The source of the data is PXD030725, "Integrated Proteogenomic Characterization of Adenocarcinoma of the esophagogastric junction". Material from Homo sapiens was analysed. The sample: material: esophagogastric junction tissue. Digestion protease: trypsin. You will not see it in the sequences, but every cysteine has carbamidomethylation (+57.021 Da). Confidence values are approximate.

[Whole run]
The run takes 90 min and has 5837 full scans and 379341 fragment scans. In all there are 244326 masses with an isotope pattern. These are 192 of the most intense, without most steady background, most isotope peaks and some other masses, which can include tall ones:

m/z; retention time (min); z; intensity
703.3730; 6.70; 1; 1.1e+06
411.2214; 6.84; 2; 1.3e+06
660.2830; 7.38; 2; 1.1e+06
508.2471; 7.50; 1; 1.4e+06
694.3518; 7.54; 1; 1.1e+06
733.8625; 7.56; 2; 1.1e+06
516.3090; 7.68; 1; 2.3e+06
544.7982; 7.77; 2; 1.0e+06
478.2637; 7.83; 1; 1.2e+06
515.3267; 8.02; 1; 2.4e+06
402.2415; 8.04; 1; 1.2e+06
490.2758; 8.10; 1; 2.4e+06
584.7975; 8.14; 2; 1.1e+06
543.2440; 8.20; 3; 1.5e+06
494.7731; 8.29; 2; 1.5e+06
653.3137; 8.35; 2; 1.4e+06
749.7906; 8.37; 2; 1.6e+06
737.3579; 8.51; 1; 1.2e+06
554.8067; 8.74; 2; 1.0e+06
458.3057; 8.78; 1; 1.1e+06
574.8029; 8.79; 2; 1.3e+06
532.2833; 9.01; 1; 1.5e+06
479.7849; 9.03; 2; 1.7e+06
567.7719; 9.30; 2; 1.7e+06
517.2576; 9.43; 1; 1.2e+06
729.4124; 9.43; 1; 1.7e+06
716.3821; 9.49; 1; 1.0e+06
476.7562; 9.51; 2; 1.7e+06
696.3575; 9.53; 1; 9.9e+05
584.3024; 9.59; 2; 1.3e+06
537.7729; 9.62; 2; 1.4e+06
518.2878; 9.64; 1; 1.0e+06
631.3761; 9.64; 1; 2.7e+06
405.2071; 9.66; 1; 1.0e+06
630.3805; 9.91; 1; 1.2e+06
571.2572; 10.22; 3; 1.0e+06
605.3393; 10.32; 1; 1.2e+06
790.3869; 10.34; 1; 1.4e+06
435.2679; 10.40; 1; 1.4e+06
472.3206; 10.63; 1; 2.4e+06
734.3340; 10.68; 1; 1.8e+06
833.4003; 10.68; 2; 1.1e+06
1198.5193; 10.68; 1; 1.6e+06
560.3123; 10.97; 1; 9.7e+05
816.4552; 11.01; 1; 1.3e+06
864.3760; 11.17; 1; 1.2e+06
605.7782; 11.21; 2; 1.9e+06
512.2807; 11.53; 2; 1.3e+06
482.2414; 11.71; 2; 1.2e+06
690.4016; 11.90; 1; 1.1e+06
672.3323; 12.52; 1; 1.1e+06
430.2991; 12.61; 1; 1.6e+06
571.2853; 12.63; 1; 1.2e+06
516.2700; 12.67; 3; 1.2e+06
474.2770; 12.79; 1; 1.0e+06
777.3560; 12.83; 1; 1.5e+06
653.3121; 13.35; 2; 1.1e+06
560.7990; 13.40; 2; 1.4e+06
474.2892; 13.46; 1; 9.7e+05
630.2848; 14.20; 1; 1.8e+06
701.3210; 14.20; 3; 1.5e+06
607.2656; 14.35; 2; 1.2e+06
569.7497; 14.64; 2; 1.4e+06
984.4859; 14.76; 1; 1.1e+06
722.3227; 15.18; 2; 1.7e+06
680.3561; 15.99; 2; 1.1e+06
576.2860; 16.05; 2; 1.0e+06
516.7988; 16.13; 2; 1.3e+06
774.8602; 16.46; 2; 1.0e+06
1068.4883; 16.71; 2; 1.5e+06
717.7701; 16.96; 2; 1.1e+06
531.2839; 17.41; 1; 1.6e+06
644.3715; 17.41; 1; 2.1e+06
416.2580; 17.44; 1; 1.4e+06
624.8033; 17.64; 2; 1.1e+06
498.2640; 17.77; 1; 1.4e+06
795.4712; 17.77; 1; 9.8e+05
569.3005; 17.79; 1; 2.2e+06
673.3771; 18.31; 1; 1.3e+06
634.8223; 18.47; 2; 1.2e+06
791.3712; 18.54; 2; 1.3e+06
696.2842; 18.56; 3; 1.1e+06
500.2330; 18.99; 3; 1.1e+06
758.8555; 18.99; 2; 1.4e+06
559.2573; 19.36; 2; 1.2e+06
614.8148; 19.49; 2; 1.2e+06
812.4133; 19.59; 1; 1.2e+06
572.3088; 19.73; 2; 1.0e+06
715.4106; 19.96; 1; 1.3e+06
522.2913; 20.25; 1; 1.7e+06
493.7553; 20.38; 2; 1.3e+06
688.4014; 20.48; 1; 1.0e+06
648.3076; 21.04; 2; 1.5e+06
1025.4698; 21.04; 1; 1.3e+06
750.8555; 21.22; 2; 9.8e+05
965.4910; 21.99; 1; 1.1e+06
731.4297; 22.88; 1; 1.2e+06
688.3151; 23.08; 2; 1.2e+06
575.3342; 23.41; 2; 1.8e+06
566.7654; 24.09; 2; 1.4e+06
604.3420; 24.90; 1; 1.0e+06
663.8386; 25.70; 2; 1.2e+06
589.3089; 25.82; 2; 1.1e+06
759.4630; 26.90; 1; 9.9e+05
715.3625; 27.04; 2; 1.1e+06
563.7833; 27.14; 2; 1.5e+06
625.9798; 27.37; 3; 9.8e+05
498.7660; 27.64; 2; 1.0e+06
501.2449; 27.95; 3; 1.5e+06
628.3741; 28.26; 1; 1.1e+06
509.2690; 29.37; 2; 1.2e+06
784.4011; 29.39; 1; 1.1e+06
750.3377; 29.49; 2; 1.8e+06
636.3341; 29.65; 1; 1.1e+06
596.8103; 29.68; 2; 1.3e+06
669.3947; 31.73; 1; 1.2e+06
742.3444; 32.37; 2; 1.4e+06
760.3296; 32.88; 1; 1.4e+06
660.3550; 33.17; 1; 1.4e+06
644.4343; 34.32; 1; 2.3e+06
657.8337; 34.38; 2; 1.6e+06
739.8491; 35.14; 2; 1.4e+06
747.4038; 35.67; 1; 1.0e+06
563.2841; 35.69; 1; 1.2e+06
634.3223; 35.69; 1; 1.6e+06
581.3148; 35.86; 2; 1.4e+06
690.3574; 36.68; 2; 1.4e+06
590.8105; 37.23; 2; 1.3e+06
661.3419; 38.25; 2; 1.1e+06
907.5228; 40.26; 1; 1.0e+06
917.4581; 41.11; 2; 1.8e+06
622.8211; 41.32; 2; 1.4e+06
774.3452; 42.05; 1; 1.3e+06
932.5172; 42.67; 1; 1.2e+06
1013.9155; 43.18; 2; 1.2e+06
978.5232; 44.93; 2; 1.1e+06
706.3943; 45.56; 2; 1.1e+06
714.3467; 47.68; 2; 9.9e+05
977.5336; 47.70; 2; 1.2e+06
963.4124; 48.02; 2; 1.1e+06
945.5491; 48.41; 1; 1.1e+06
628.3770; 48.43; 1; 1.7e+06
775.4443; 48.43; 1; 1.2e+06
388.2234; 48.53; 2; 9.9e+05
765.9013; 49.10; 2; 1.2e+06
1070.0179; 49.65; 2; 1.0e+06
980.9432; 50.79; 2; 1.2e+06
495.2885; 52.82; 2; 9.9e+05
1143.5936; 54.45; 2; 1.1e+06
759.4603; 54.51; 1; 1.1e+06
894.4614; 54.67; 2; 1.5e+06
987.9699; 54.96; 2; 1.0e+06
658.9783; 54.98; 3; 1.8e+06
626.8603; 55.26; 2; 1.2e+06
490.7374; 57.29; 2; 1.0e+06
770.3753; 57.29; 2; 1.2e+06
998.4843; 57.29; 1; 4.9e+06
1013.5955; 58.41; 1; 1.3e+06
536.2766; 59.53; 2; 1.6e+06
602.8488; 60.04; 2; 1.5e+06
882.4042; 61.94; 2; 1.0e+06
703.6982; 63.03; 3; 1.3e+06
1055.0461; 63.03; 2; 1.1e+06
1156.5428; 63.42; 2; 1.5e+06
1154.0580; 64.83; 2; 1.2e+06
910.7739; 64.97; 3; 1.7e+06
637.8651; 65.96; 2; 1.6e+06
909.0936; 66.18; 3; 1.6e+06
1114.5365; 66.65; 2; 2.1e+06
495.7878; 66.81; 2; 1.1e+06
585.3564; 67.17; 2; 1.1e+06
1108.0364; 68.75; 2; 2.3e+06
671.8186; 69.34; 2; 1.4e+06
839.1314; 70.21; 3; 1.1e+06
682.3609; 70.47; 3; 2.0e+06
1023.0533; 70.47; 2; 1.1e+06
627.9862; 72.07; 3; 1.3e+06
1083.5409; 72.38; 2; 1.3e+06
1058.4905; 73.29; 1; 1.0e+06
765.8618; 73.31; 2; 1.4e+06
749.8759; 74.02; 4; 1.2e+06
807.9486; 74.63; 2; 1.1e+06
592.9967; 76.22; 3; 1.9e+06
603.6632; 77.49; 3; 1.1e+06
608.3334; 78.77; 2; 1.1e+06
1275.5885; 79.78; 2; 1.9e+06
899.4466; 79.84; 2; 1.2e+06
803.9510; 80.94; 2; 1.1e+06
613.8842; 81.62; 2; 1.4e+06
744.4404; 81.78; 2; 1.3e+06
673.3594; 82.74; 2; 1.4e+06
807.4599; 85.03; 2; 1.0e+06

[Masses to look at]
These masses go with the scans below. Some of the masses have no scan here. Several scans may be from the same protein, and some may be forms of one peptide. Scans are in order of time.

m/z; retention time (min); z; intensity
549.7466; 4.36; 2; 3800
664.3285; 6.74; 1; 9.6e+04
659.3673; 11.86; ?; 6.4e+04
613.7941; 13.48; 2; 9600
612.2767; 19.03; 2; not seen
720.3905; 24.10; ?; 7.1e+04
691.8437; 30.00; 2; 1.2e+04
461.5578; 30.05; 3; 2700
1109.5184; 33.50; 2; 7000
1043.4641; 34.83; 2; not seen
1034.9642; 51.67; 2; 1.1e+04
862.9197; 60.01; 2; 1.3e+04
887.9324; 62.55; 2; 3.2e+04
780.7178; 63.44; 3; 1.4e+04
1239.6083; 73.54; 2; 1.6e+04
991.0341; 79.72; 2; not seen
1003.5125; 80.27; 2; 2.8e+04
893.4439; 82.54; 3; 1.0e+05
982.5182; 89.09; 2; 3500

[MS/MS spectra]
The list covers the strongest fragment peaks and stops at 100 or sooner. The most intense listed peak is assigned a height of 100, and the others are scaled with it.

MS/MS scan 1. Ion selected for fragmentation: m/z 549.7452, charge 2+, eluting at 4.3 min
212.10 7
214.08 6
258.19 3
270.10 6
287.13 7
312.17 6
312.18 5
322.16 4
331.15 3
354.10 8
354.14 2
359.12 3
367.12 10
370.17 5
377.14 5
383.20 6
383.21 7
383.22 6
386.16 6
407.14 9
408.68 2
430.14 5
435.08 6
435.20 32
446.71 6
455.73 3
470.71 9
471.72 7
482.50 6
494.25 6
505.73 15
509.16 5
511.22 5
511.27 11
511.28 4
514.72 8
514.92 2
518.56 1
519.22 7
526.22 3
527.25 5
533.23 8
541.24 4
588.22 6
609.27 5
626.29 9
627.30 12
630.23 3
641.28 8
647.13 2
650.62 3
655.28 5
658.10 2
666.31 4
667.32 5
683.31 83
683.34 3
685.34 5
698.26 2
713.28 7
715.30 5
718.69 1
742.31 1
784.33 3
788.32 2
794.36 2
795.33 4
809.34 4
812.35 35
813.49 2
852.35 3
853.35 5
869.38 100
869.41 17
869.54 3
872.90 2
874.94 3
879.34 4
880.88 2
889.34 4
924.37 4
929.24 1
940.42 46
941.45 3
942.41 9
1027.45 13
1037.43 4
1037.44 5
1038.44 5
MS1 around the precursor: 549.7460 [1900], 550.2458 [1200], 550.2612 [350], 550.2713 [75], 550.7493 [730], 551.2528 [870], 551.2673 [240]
Best match: ASAGEGDQAHR (0.99)
From: Synemin (SYNM, O15061)
Peaks accounted for: y8 = 869.38 | y6 = 683.31 | y9 = 940.42 | y7 = 812.35 | y8(2+) = 435.20 | y10-NH3(2+) = 505.73 | y10 = 1027.45 | y5 = 626.29 | y9(2+) = 470.71 | b4 = 287.13 | y3 = 383.21 | b3-H2O = 212.10 | y4-NH3 = 494.25 | b7 = 588.22 | y5-NH3 = 609.27 | y2 = 312.18 | y4 = 511.28 | y6-NH3 = 666.31 | precursor-NH3(2+) = 541.24 | b10 = 924.37 | y7-NH3 = 795.33 | y8-NH3 = 852.35 | int GEGD = 359.12 | y7-H2O = 794.36 | b8-H2O = 698.26

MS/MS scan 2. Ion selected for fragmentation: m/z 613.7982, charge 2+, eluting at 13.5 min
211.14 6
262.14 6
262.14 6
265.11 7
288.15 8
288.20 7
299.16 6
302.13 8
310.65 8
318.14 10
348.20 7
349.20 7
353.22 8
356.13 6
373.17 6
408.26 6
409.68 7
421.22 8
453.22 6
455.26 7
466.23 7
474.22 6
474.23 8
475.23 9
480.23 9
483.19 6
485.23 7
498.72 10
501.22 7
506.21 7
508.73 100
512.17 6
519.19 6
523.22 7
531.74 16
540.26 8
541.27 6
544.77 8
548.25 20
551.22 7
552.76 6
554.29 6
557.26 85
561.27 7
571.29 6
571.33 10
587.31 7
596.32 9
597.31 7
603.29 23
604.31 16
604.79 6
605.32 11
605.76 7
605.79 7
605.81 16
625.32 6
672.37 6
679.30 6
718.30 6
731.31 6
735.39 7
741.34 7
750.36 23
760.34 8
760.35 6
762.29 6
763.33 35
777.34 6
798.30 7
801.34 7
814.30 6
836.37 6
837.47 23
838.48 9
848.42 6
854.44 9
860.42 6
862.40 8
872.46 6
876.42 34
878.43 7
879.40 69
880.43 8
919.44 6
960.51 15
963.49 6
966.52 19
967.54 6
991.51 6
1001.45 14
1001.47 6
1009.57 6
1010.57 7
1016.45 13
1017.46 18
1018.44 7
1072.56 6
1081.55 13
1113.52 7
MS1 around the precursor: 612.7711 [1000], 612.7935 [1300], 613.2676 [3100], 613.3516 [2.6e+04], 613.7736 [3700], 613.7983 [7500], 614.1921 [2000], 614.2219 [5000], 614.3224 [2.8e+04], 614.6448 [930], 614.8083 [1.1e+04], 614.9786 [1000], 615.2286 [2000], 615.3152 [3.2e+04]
Best match: IPHEFHTSMK (0.99)
From: Synemin (SYNM, O15061)
Peaks accounted for: y8(2+) = 508.73 | y9(2+) = 557.26 | y7 = 879.40 | y5 = 603.29 | y6 = 750.36 | y9-H2O(2+) = 548.25 | b9-H2O(2+) = 531.74 | y8 = 1016.45 | b8(2+) = 475.23 | b3 = 348.20 | y4 = 466.23 | y9 = 1113.52 | precursor-H2O(2+) = 604.79

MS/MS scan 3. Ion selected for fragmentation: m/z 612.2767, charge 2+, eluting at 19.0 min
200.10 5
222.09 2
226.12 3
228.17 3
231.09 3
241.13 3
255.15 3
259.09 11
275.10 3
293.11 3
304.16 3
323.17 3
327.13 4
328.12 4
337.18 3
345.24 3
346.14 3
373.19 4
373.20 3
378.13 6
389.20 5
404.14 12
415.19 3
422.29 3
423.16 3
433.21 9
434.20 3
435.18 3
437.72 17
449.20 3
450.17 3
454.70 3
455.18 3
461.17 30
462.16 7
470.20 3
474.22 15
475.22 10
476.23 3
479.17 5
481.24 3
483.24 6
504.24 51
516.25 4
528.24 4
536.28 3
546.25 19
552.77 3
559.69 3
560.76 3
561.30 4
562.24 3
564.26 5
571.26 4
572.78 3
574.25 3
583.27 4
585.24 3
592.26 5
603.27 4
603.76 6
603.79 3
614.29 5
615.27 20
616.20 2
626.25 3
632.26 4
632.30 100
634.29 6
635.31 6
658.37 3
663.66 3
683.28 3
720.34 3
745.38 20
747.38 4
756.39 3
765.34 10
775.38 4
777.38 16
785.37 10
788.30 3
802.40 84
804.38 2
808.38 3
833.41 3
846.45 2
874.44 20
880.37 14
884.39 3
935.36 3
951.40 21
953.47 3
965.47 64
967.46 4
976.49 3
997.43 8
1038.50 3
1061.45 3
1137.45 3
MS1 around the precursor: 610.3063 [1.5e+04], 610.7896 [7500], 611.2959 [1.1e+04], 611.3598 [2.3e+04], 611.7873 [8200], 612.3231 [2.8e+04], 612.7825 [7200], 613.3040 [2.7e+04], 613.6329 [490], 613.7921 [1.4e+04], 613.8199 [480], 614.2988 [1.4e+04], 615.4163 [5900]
Best match: EEYGIQAEER (0.99)
From: Synemin (SYNM, O15061)
Peaks accounted for: y5 = 632.30 | y7 = 802.40 | y8 = 965.47 | y4 = 504.24 | b4-H2O = 461.17 | y6 = 745.38 | y5-NH3 = 615.27 | b3-H2O = 404.14 | b2 = 259.09 | y7-NH3 = 785.37 | y3 = 433.21 | precursor-NH3(2+) = 603.76 | y8(2+) = 483.24 | y5-H2O = 614.29 | b5 = 592.26 | int QA = 200.10 | precursor-H2O(2+) = 603.27 | b5-H2O = 574.25 | y6(2+) = 373.20 | y3-H2O = 415.19 | a2 = 231.09 | y2 = 304.16 | int EY = 293.11
Further peaks fit a co-eluting peptide: GTIADYQPDDK, 2+, precursor 611.78. Ions: y4 = 474.22 | y6 = 765.34 | y7 = 880.37 | y8 = 951.40

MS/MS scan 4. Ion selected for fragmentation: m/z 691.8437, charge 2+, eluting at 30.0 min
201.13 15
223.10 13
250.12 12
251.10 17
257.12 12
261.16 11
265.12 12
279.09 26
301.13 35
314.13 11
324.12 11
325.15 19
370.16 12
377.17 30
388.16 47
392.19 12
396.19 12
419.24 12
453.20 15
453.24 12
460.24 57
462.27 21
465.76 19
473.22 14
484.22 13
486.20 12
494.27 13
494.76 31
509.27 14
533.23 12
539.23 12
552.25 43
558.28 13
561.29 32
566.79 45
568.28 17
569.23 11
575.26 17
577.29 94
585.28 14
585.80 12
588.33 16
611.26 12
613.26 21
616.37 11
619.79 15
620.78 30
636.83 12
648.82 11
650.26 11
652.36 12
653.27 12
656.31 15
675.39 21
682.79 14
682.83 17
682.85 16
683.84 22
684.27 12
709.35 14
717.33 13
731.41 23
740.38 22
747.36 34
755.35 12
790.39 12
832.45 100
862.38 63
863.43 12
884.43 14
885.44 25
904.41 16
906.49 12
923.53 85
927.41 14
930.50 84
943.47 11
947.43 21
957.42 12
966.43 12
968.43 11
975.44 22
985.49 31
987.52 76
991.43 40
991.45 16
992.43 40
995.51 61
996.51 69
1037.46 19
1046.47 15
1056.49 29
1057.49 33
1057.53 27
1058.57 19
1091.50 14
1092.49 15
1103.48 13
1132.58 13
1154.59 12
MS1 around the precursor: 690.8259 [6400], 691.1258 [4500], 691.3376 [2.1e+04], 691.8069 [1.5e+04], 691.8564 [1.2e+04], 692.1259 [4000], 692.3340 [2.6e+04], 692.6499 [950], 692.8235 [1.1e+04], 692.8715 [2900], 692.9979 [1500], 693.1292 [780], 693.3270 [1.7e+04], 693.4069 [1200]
Best match: SYHYTDSLLQR (0.98)
From: Synemin (SYNM, O15061)
Peaks accounted for: y7 = 832.45 | y8 iso1 = 996.51 | y8 = 995.51 | b3 = 388.16 | y9(2+) = 566.79 | y6 = 731.41 | precursor-H2O(2+) = 682.83 | b2 = 251.10 | b8(2+) = 484.22 | y9-NH3(2+) = 558.28 | y9 = 1132.58 | b3-H2O = 370.16 | y5 = 616.37
Further peaks fit a co-eluting peptide: YDIEDGEAIDSR, 2+, precursor 691.81. Ions: b2 = 279.09 | y3 = 377.17 | y7 = 747.36 | y8 = 862.38 | y9 = 991.43

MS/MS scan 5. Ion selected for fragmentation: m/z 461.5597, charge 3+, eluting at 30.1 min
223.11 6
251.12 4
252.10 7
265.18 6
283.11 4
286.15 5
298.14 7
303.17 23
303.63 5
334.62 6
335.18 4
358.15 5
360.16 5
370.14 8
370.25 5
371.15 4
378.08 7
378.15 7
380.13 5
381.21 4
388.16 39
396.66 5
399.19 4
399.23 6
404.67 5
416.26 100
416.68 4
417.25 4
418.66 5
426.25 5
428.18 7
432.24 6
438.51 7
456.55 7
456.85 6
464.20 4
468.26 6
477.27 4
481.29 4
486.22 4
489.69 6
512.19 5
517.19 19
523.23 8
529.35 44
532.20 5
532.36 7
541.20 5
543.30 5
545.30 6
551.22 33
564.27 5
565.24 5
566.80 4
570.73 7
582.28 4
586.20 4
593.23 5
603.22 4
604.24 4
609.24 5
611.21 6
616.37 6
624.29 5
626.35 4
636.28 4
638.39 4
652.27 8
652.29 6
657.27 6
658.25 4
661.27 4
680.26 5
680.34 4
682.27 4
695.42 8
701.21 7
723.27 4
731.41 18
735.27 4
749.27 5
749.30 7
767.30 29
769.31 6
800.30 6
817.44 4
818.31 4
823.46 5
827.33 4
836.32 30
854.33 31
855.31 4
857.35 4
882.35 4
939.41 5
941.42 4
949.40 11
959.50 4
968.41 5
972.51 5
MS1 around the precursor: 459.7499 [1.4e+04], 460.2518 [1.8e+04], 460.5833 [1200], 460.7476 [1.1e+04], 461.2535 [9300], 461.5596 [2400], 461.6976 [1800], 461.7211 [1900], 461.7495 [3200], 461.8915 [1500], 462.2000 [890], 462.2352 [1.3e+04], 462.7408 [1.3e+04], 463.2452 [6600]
The same neutral mass as scan 4, at another charge and at about the same time. The peaks in common include scan 4's b3, y5, y6 and y9(2+).
Best match: SYHYTDSLLQR (0.99)
From: Synemin (SYNM, O15061)
Peaks accounted for: y3 = 416.26 | y4 = 529.35 | b3 = 388.16 | b4 = 551.22 | b7 = 854.33 | b7-H2O = 836.32 | b6 = 767.30 | y2 = 303.17 | y6 = 731.41 | b8-H2O = 949.40 | a4 = 523.23 | b3-H2O = 370.14 | b5 = 652.27 | b6-H2O = 749.30 | a2 = 223.11 | y5 = 616.37 | y4(2+) = 265.18 | y3-NH3 = 399.23 | b7-H2O(2+) = 418.66 | y2-NH3 = 286.15 | int YHYT = 565.24 | y9(2+) = 566.80 | int YHY = 464.20

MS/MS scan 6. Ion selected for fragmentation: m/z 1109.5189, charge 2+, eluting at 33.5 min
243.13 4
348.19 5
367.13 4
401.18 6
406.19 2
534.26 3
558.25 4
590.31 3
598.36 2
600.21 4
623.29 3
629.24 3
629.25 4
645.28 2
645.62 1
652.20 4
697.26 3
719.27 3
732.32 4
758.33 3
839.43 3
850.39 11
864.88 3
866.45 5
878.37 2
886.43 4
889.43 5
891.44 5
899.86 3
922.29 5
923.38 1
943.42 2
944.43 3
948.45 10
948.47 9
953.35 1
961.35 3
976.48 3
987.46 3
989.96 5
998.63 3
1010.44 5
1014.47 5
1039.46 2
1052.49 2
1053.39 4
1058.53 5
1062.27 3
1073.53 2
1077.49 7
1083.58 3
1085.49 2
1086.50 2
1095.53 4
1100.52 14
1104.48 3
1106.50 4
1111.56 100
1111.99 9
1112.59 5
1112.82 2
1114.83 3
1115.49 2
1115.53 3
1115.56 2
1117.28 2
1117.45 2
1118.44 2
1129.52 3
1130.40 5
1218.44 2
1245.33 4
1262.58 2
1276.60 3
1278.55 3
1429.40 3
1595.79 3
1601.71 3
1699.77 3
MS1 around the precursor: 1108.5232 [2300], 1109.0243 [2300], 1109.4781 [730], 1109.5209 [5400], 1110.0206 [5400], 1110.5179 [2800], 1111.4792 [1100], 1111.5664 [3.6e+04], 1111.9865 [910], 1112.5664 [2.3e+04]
Best match: ELYIPSGESEVAGGASHSSGQR (0.90)
From: Synemin (SYNM, O15061)
Peaks accounted for: precursor-H2O(2+) = 1100.52 | y18(2+) = 850.39 | b8 = 889.43 | y11 = 1014.47 | b2 = 243.13 | y12-H2O = 1095.53 | y5 = 534.26 | y16(2+) = 758.33 | y18 = 1699.77 | b3 = 406.19 | y10 = 943.42

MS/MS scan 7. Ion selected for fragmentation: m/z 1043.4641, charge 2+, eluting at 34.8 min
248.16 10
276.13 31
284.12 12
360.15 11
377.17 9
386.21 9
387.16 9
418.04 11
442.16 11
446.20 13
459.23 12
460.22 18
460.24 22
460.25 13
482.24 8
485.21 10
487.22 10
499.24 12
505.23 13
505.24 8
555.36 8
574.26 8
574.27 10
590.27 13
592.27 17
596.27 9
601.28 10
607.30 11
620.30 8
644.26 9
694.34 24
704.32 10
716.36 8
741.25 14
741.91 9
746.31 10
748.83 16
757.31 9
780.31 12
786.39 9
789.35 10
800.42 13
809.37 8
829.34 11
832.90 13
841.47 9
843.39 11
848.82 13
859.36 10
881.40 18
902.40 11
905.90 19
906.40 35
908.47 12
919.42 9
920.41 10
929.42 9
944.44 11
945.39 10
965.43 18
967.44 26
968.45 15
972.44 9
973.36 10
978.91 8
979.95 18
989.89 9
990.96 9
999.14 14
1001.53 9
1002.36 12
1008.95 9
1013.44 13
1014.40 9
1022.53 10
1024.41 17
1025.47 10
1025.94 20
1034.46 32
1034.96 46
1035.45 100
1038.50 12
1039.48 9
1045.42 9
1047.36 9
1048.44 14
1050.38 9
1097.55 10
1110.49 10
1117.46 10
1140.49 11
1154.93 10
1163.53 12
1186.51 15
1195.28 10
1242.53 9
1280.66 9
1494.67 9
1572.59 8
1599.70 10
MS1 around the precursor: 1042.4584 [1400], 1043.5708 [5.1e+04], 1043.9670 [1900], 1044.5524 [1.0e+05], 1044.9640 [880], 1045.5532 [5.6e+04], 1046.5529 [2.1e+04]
Best match: QFTQSPETEASADSFPDTK (0.98)
From: Synemin (SYNM, O15061)
Peaks accounted for: precursor-NH3(2+) = 1034.96 | y17(2+) iso1 = 906.40 | precursor-H2O(2+) = 1034.46 | b2 = 276.13 | y9 = 967.44 | y6 = 694.34 | y4 = 460.24 | y17(2+) = 905.90 | b5 = 592.27 | b9 = 1048.44 | y5-NH3 = 590.27 | y5 = 607.30 | b8-NH3 = 902.40 | b4-H2O = 487.22 | y2 = 248.16 | b8 = 919.42 | y14 = 1494.67 | b4 = 505.24 | b5-H2O = 574.26 | y7 = 809.37

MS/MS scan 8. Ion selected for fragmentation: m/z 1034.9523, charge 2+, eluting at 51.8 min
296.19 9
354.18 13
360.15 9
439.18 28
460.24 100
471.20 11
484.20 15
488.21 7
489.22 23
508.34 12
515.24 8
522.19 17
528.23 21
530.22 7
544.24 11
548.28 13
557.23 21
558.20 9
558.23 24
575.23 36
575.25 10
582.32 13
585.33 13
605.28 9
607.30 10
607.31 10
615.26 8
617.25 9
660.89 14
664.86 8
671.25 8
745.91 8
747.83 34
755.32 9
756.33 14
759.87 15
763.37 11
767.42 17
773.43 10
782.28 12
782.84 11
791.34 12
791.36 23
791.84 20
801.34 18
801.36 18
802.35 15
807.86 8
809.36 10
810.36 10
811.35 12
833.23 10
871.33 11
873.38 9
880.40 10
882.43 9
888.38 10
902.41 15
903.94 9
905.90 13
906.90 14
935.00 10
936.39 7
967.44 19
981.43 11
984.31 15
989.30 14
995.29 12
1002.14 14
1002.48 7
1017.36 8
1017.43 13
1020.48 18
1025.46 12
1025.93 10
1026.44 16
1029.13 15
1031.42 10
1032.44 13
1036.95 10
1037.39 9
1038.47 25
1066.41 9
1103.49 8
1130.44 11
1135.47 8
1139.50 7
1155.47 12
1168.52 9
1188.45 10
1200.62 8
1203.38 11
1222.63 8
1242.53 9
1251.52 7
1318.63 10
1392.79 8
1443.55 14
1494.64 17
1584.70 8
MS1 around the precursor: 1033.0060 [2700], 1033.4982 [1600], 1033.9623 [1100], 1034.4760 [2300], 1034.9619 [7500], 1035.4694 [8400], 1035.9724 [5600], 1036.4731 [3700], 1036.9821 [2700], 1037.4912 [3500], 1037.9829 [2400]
Relative to scan 7, the neutral mass is about 17.02 Da lighter. Shared peaks include scan 7's y4, y5, y7, y9 and y17(2+). Moved by the same mass: scan 7's b4 to 488.21, b5 to 575.25, b8 to 902.41, b9 to 1031.42.
Best match: (-17.03)-QFTQSPETEASADSFPDTK (0.99)
From: Synemin (SYNM, O15061)
Peaks accounted for: y4 = 460.24 | y14(2+) = 747.83 | y10 = 1038.47 | y7-H2O = 791.36 | int PETEA = 528.23 | b5-H2O = 557.23 | y9 = 967.44 | y10-H2O = 1020.48 | b7 = 801.34 | y14 = 1494.64 | precursor-NH3(2+) = 1026.44 | b8 = 902.41 | y17(2+) = 905.90 | y15(2+) = 791.34 | y15-NH3(2+) = 782.84 | b5 = 575.25 | y5 = 607.31 | b9 = 1031.42 | precursor-H2O(2+) = 1025.93 | y8 = 880.40 | y7 = 809.36 | y7 iso1 = 810.36 | b12-H2O = 1242.53 | int PETEAS = 615.26 | b4 = 488.21 | y12-NH3 = 1251.52

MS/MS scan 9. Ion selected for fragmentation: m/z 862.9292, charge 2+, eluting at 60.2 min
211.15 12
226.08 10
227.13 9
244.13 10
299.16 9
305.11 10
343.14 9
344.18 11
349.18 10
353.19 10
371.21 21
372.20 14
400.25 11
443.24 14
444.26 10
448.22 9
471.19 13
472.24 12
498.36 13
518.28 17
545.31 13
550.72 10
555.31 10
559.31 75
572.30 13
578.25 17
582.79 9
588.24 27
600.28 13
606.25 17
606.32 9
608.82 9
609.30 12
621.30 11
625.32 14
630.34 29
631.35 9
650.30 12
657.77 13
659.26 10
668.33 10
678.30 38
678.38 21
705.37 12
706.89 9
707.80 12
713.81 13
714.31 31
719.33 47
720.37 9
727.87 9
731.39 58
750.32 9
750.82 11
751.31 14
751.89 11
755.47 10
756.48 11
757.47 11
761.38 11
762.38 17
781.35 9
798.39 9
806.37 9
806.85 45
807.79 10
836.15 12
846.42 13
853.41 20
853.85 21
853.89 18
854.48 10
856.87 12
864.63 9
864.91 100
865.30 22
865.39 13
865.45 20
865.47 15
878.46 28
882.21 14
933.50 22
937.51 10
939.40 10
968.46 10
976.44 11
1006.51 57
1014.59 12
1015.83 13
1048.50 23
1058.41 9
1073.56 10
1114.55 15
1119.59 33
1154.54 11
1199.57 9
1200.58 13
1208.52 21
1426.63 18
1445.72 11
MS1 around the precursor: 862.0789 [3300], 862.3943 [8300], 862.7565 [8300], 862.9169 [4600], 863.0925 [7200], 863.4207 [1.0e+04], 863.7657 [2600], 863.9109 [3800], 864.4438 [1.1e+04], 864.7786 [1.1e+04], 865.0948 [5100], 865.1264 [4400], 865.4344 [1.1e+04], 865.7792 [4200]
Best match: EGFSGQIQFTAPLSDK (0.99)
From: Synemin (SYNM, O15061)
Peaks accounted for: y5 = 559.31 | y7 = 731.39 | y9 = 1006.51 | b7 = 719.33 | y10 = 1119.59 | y6 = 630.34 | y8 = 878.46 | b6-H2O = 588.24 | a6 = 578.25 | b6 = 606.25 | y14-NH3(2+) = 761.38 | b9-H2O = 976.44 | b14-H2O = 1445.72 | y3 = 349.18 | y2-H2O = 244.13 | y15(2+) = 798.39

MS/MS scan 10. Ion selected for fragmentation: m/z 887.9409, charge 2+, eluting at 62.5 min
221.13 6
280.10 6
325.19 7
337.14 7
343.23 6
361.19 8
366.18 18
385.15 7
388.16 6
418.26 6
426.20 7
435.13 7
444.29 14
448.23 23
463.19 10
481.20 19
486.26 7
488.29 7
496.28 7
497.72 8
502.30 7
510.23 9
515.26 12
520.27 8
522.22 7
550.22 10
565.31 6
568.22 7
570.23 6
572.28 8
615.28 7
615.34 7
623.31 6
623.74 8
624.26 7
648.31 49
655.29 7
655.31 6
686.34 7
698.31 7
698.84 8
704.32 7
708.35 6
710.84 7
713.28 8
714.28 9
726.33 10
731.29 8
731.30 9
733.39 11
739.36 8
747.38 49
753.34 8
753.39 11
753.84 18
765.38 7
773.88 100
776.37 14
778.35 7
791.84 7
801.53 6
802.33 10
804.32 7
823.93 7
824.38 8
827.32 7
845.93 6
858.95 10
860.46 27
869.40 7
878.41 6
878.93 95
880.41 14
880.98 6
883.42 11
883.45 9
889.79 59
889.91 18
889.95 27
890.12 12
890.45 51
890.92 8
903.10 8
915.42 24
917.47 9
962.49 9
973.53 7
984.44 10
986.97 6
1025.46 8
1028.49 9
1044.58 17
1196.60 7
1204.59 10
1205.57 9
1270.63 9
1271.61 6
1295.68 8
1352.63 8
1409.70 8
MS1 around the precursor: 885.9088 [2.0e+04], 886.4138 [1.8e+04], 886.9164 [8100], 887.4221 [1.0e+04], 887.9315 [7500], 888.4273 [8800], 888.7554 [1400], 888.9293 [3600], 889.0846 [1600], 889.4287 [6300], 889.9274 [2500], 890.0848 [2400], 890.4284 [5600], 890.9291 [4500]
Best match: EVHDSYALLVAESWR (0.99)
From: Synemin (SYNM, O15061)
Peaks accounted for: y13(2+) = 773.88 | precursor-H2O(2+) = 878.93 | y6 = 747.38 | y5 = 648.31 | y7 = 860.46 | b8 = 915.42 | y3 = 448.23 | b4 = 481.20 | b3 = 366.18 | y9 = 1044.58 | b7 = 802.33 | b4-H2O = 463.19 | b5-H2O = 550.22 | b9 = 1028.49 | b6 = 731.30 | b6-H2O = 713.28 | y12 = 1409.70 | b13-H2O(2+) = 698.84 | y2 = 361.19 | y8 = 973.53 | y13-NH3(2+) = 765.38

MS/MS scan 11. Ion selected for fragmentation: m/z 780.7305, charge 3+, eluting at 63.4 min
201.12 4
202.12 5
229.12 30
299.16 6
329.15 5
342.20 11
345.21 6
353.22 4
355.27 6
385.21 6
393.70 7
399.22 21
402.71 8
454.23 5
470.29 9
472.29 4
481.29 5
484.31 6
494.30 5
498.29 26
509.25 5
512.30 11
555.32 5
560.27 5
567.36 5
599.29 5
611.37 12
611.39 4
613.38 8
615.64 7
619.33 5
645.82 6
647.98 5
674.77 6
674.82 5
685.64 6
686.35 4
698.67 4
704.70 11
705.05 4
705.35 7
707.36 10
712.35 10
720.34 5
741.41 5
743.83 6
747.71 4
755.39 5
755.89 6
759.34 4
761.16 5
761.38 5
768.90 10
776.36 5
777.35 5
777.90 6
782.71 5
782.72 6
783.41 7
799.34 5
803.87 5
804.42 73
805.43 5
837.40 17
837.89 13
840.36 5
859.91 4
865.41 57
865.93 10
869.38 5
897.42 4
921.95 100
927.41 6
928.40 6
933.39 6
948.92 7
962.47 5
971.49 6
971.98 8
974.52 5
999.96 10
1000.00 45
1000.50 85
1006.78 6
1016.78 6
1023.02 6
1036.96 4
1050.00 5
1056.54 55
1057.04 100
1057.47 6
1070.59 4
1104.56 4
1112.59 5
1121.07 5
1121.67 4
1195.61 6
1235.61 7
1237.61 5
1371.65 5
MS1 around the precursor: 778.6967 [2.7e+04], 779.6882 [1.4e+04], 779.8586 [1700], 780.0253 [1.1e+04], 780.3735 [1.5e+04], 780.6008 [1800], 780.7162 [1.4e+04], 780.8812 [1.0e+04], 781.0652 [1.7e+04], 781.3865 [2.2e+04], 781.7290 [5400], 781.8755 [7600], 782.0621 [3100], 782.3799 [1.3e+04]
Best match: VELGVIGDSVHMEGLPGSSTSIR (0.99)
From: Synemin (SYNM, O15061)
Peaks accounted for: y21(2+) iso1 = 1057.04 | y18(2+) = 921.95 | y20(2+) iso1 = 1000.50 | y8 = 804.42 | y17(2+) = 865.41 | y21(2+) = 1056.54 | y20(2+) = 1000.00 | b2 = 229.12 | b5 = 498.29 | b4 = 399.22 | b6 = 611.37 | b3 = 342.20 | b15(2+) = 768.90 | y7 = 707.36 | b14(2+) = 712.35 | a5 = 470.29 | y8(2+) = 402.71 | y8-H2O(2+) = 393.70 | b8 = 783.41 | int VIGD = 385.21 | y19(2+) = 971.49 | b12 = 1237.61 | y13 = 1371.65 | int PGSS = 329.15 | y22(2+) = 1121.07 | b13-H2O(2+) = 674.82 | y10 = 974.52 | b12(2+) = 619.33 | y19-H2O(2+) = 962.47 | y13(2+) = 686.35 | y22(3+) = 747.71

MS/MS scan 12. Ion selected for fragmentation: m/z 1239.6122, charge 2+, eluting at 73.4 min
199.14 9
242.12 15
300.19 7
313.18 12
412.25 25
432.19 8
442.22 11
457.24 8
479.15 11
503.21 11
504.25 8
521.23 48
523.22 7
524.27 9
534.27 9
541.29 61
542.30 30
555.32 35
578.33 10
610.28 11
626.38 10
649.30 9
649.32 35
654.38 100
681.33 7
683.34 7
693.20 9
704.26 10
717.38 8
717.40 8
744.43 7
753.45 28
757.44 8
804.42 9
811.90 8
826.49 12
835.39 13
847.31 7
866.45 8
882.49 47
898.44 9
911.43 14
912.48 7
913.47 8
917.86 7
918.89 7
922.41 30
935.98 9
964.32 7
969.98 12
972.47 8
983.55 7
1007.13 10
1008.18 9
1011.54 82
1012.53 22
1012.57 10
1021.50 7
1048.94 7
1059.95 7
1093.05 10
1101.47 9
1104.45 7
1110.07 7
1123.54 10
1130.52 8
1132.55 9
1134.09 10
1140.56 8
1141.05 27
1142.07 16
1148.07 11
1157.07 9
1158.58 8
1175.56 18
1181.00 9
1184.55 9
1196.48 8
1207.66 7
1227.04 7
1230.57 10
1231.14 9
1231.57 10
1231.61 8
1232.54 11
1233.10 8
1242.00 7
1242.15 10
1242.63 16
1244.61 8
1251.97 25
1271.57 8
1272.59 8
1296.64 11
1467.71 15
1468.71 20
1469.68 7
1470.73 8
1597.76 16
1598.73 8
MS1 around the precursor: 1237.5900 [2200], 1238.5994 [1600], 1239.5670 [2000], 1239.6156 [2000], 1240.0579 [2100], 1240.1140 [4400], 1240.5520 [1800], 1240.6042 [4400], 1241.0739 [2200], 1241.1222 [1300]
Best match: VVNVEIVEEPVSYVSGEKPEEF (0.99)
From: Synemin (SYNM, O15061)
Peaks accounted for: b6 = 654.38 | b9 = 1011.54 | b5 = 541.29 | y4 = 521.23 | b8 = 882.49 | y5 = 649.32 | y8 = 922.41 | b7 = 753.45 | b4 = 412.25 | y13 iso1 = 1468.71 | y13 = 1467.71 | y7 = 835.39 | b3 = 313.18 | b21-H2O(2+) = 1148.07 | y4-H2O = 503.21 | b21(2+) = 1157.07 | b5-NH3 = 524.27 | y10 = 1184.55 | y20(2+) = 1140.56 | y11 = 1271.57 | b11 = 1207.66 | y9 = 1021.50

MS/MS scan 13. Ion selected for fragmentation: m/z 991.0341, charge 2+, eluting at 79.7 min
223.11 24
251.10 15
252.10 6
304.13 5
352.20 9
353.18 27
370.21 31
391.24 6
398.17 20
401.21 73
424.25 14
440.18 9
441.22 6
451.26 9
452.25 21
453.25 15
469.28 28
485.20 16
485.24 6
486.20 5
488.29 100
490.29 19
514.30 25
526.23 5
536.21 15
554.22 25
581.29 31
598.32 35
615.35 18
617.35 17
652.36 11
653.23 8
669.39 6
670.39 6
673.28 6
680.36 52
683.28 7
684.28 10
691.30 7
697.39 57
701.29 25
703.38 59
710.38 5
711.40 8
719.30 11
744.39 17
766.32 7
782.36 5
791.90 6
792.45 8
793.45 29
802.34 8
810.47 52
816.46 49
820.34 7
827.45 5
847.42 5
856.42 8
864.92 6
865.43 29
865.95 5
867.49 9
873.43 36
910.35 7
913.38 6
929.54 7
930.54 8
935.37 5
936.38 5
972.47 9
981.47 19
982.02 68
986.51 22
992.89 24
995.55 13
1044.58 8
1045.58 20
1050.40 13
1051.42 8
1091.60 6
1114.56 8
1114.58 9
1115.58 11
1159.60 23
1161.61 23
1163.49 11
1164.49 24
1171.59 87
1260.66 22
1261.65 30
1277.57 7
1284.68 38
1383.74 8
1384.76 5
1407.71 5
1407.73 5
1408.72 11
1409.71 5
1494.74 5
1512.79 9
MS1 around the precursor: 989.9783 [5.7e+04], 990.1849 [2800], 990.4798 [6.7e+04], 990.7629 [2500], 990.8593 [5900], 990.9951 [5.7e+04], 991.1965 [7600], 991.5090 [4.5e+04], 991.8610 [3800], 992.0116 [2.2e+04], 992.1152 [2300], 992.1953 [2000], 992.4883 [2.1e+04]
Best match: QQLVEVIGQLEETLPER (0.98)
From: Synemin (SYNM, O15061)
Peaks accounted for: y10 = 1171.59 | y3 = 401.21 | precursor-H2O(2+) = 982.02 | b6 = 697.39 | b7 = 810.47 | b6-NH3 = 680.36 | y11 = 1284.68 | y7 = 873.43 | b5 = 598.32 | b3 = 370.21 | b5-NH3 = 581.29 | b7-NH3 = 793.45 | b4 = 469.28 | b3-NH3 = 353.18 | y4 = 514.30 | y8 = 986.51 | b4-NH3 = 452.25 | y5 = 615.35 | y6 = 744.39 | b9 = 995.55 | b4-H2O = 451.26 | b8 = 867.49 | b3-H2O = 352.20 | y13 = 1512.79 | y12 = 1383.74 | b7-H2O = 792.45 | a6 = 669.39 | b10-NH3 = 1091.60
Further peaks fit a co-eluting peptide: SYFSSFTDDIISQPMLK, 2+, precursor 989.98. Ions: b2 = 251.10 | y3 = 391.24 | b4 = 485.20 | y4 = 488.29 | y6 = 703.38 | b6 = 719.30 | y7 = 816.46 | b7 = 820.34 | b8 = 935.37 | y9 = 1044.58 | b9 = 1050.40 | y10 = 1159.60 | b10 = 1163.49

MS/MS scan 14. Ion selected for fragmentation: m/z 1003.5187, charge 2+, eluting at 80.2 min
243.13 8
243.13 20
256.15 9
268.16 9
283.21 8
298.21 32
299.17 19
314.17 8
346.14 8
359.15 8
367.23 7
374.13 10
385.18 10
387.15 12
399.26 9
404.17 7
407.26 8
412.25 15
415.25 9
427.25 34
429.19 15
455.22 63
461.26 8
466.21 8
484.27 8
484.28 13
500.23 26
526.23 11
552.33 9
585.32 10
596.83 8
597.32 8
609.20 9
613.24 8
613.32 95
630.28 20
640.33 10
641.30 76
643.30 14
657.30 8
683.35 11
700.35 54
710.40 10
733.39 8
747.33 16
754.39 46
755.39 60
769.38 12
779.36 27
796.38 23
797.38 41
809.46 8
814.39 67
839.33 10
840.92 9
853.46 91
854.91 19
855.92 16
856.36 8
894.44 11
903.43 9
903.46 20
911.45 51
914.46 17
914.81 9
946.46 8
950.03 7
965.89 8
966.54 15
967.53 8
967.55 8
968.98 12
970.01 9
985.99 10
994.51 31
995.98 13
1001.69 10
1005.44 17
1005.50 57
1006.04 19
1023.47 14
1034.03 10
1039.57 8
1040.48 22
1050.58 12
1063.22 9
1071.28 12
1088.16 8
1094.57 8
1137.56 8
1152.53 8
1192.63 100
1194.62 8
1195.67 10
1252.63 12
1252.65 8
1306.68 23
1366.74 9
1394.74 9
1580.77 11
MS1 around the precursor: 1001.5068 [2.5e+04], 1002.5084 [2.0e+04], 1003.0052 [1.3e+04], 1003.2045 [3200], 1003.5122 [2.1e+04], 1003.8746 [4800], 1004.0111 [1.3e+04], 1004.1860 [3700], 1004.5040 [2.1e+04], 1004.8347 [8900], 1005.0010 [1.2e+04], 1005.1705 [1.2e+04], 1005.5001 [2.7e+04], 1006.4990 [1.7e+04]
Best match: ALLEGESNPEIVIWAEHV (0.99)
From: Synemin (SYNM, O15061)
Peaks accounted for: y10 = 1192.63 | b6 = 613.32 | y7 = 853.46 | y5 = 641.30 | b8 = 814.39 | y4 = 455.22 | b7 = 700.35 | b9 = 911.45 | y6 = 754.39 | b8-NH3 = 797.38 | b4 = 427.25 | b3 = 298.21 | precursor-H2O(2+) = 994.51 | y11 = 1306.68 | b8-H2O = 796.38 | b10 = 1040.48 | int LE = 243.13 | y15(2+) = 854.91 | int LEGE = 429.19 | y8 = 966.54 | b10-NH3 = 1023.47 | b5 = 484.28 | a6 = 585.32 | a4 = 399.26 | b12 = 1252.65 | y10(2+) = 596.83

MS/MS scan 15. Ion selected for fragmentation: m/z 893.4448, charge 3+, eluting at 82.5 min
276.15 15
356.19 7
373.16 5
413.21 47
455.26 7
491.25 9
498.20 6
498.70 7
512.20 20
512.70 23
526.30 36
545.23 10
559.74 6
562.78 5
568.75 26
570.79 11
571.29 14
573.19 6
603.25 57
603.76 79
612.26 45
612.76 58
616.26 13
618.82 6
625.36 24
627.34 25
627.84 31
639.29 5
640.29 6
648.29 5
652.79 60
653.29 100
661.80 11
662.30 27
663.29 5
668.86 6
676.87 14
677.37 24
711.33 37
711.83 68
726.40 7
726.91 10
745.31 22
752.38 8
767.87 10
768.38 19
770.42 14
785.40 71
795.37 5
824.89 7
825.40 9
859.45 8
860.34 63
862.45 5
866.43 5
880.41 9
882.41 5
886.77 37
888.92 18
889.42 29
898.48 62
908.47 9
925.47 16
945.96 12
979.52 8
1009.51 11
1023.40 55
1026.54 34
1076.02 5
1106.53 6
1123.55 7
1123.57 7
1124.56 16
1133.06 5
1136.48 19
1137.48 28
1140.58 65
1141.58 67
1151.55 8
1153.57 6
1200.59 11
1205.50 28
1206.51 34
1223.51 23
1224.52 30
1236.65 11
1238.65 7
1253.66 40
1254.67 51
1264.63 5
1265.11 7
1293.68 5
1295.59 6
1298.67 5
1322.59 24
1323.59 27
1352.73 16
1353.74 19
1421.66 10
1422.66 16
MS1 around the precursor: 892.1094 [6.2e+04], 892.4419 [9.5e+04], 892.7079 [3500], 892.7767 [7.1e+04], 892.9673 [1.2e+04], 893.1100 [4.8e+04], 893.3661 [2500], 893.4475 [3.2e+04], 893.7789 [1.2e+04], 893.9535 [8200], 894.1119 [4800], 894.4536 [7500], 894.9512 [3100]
Best match: unassigned
Seems to contain ions of: RMPCAEDYLSVVLNQLCVLHEK, 3+, precursor 892.11. Ions: y3 = 413.21 | y4 = 526.30 | b4 = 545.23 | y5 = 625.36 | b6 = 745.31 | y6 = 785.40 | b7 = 860.34 | y7 = 898.48 | b8 = 1023.40 | y8 = 1026.54 | b9 = 1136.48 | y9 = 1140.58 | b10 = 1223.51 | y10 = 1253.66 | b11 = 1322.59 | y11 = 1352.73 | b12 = 1421.66

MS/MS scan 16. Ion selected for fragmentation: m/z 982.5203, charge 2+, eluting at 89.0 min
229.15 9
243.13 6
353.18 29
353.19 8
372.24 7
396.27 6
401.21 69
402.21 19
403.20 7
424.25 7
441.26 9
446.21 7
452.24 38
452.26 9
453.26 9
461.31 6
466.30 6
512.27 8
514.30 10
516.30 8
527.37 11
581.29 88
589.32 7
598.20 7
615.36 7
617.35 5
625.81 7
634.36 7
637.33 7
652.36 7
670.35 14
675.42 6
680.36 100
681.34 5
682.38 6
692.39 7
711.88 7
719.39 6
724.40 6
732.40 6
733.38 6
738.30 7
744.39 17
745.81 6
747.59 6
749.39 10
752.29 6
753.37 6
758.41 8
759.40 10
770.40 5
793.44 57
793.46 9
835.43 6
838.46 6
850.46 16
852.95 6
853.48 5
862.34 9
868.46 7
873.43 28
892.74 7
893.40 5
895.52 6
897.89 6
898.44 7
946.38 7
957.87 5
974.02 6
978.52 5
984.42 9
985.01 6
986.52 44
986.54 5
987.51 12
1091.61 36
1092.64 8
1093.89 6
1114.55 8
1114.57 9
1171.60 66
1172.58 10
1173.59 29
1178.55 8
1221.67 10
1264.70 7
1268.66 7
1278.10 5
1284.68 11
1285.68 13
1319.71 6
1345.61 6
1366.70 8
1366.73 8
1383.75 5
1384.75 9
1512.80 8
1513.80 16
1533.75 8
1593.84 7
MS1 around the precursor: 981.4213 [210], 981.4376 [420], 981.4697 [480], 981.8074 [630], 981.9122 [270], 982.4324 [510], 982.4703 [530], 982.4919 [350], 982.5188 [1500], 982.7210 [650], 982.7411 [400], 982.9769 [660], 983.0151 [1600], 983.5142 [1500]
Against scan 13, this peptide measures about 17.03 Da lighter. Recurring here: scan 13's y5, y6, y7, y8, y10, y11, y12 and y13. Moved by the same mass: scan 13's b3 to 353.18, b4 to 452.24, b5 to 581.29, b6 to 680.36, b7 to 793.44.
Best match: (-17.03)-QQLVEVIGQLEETLPER (0.99)
From: Synemin (SYNM, O15061)
Peaks accounted for: b6 = 680.36 | b5 = 581.29 | y3 = 401.21 | y10 = 1171.60 | b7 = 793.44 | y8 = 986.52 | b4 = 452.24 | b10 = 1091.61 | b3 = 353.18 | y7 = 873.43 | y6 = 744.39 | b8 = 850.46 | y11 iso1 = 1285.68 | y11 = 1284.68 | y4 = 514.30 | y9 = 1114.57 | y12 iso1 = 1384.75 | y13 = 1512.80 | y12-NH3 = 1366.73 | y14-H2O = 1593.84 | a6 = 652.36 | y12(2+) = 692.39 | y5 = 615.36 | int LE = 243.13 | precursor-NH3(2+) = 974.02 | b9 = 978.52 | y12 = 1383.75

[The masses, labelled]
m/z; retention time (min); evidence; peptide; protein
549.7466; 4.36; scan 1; ASAGEGDQAHR; SYNM
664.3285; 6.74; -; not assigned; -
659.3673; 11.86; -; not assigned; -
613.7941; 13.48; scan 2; IPHEFHTSMK; SYNM
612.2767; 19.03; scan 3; EEYGIQAEER; SYNM
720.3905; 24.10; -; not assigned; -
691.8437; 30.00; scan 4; SYHYTDSLLQR; SYNM
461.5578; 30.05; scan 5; SYHYTDSLLQR; SYNM
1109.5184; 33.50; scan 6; ELYIPSGESEVAGGASHSSGQR; SYNM
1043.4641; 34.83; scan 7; QFTQSPETEASADSFPDTK; SYNM
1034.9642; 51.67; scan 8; (-17.03)-QFTQSPETEASADSFPDTK; SYNM
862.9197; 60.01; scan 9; EGFSGQIQFTAPLSDK; SYNM
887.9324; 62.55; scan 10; EVHDSYALLVAESWR; SYNM
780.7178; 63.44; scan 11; VELGVIGDSVHMEGLPGSSTSIR; SYNM
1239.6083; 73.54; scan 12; VVNVEIVEEPVSYVSGEKPEEF; SYNM
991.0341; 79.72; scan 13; QQLVEVIGQLEETLPER; SYNM
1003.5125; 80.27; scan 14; ALLEGESNPEIVIWAEHV; SYNM
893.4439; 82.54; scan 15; not assigned; -
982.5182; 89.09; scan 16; (-17.03)-QQLVEVIGQLEETLPER; SYNM

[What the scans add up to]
- Scans 1, 2, 3, 4, 5, 6, 7, 8, 9, 10, 11, 12, 13, 14 and 16: 12 peptides of Synemin (SYNM, O15061). These scans cover residues 182-196, 260-269, 313-330, 341-351, 649-667, 743-764, 929-938, 947-963, 1072-1093, 1271-1309 and 1507-1517 of its 1565 residues.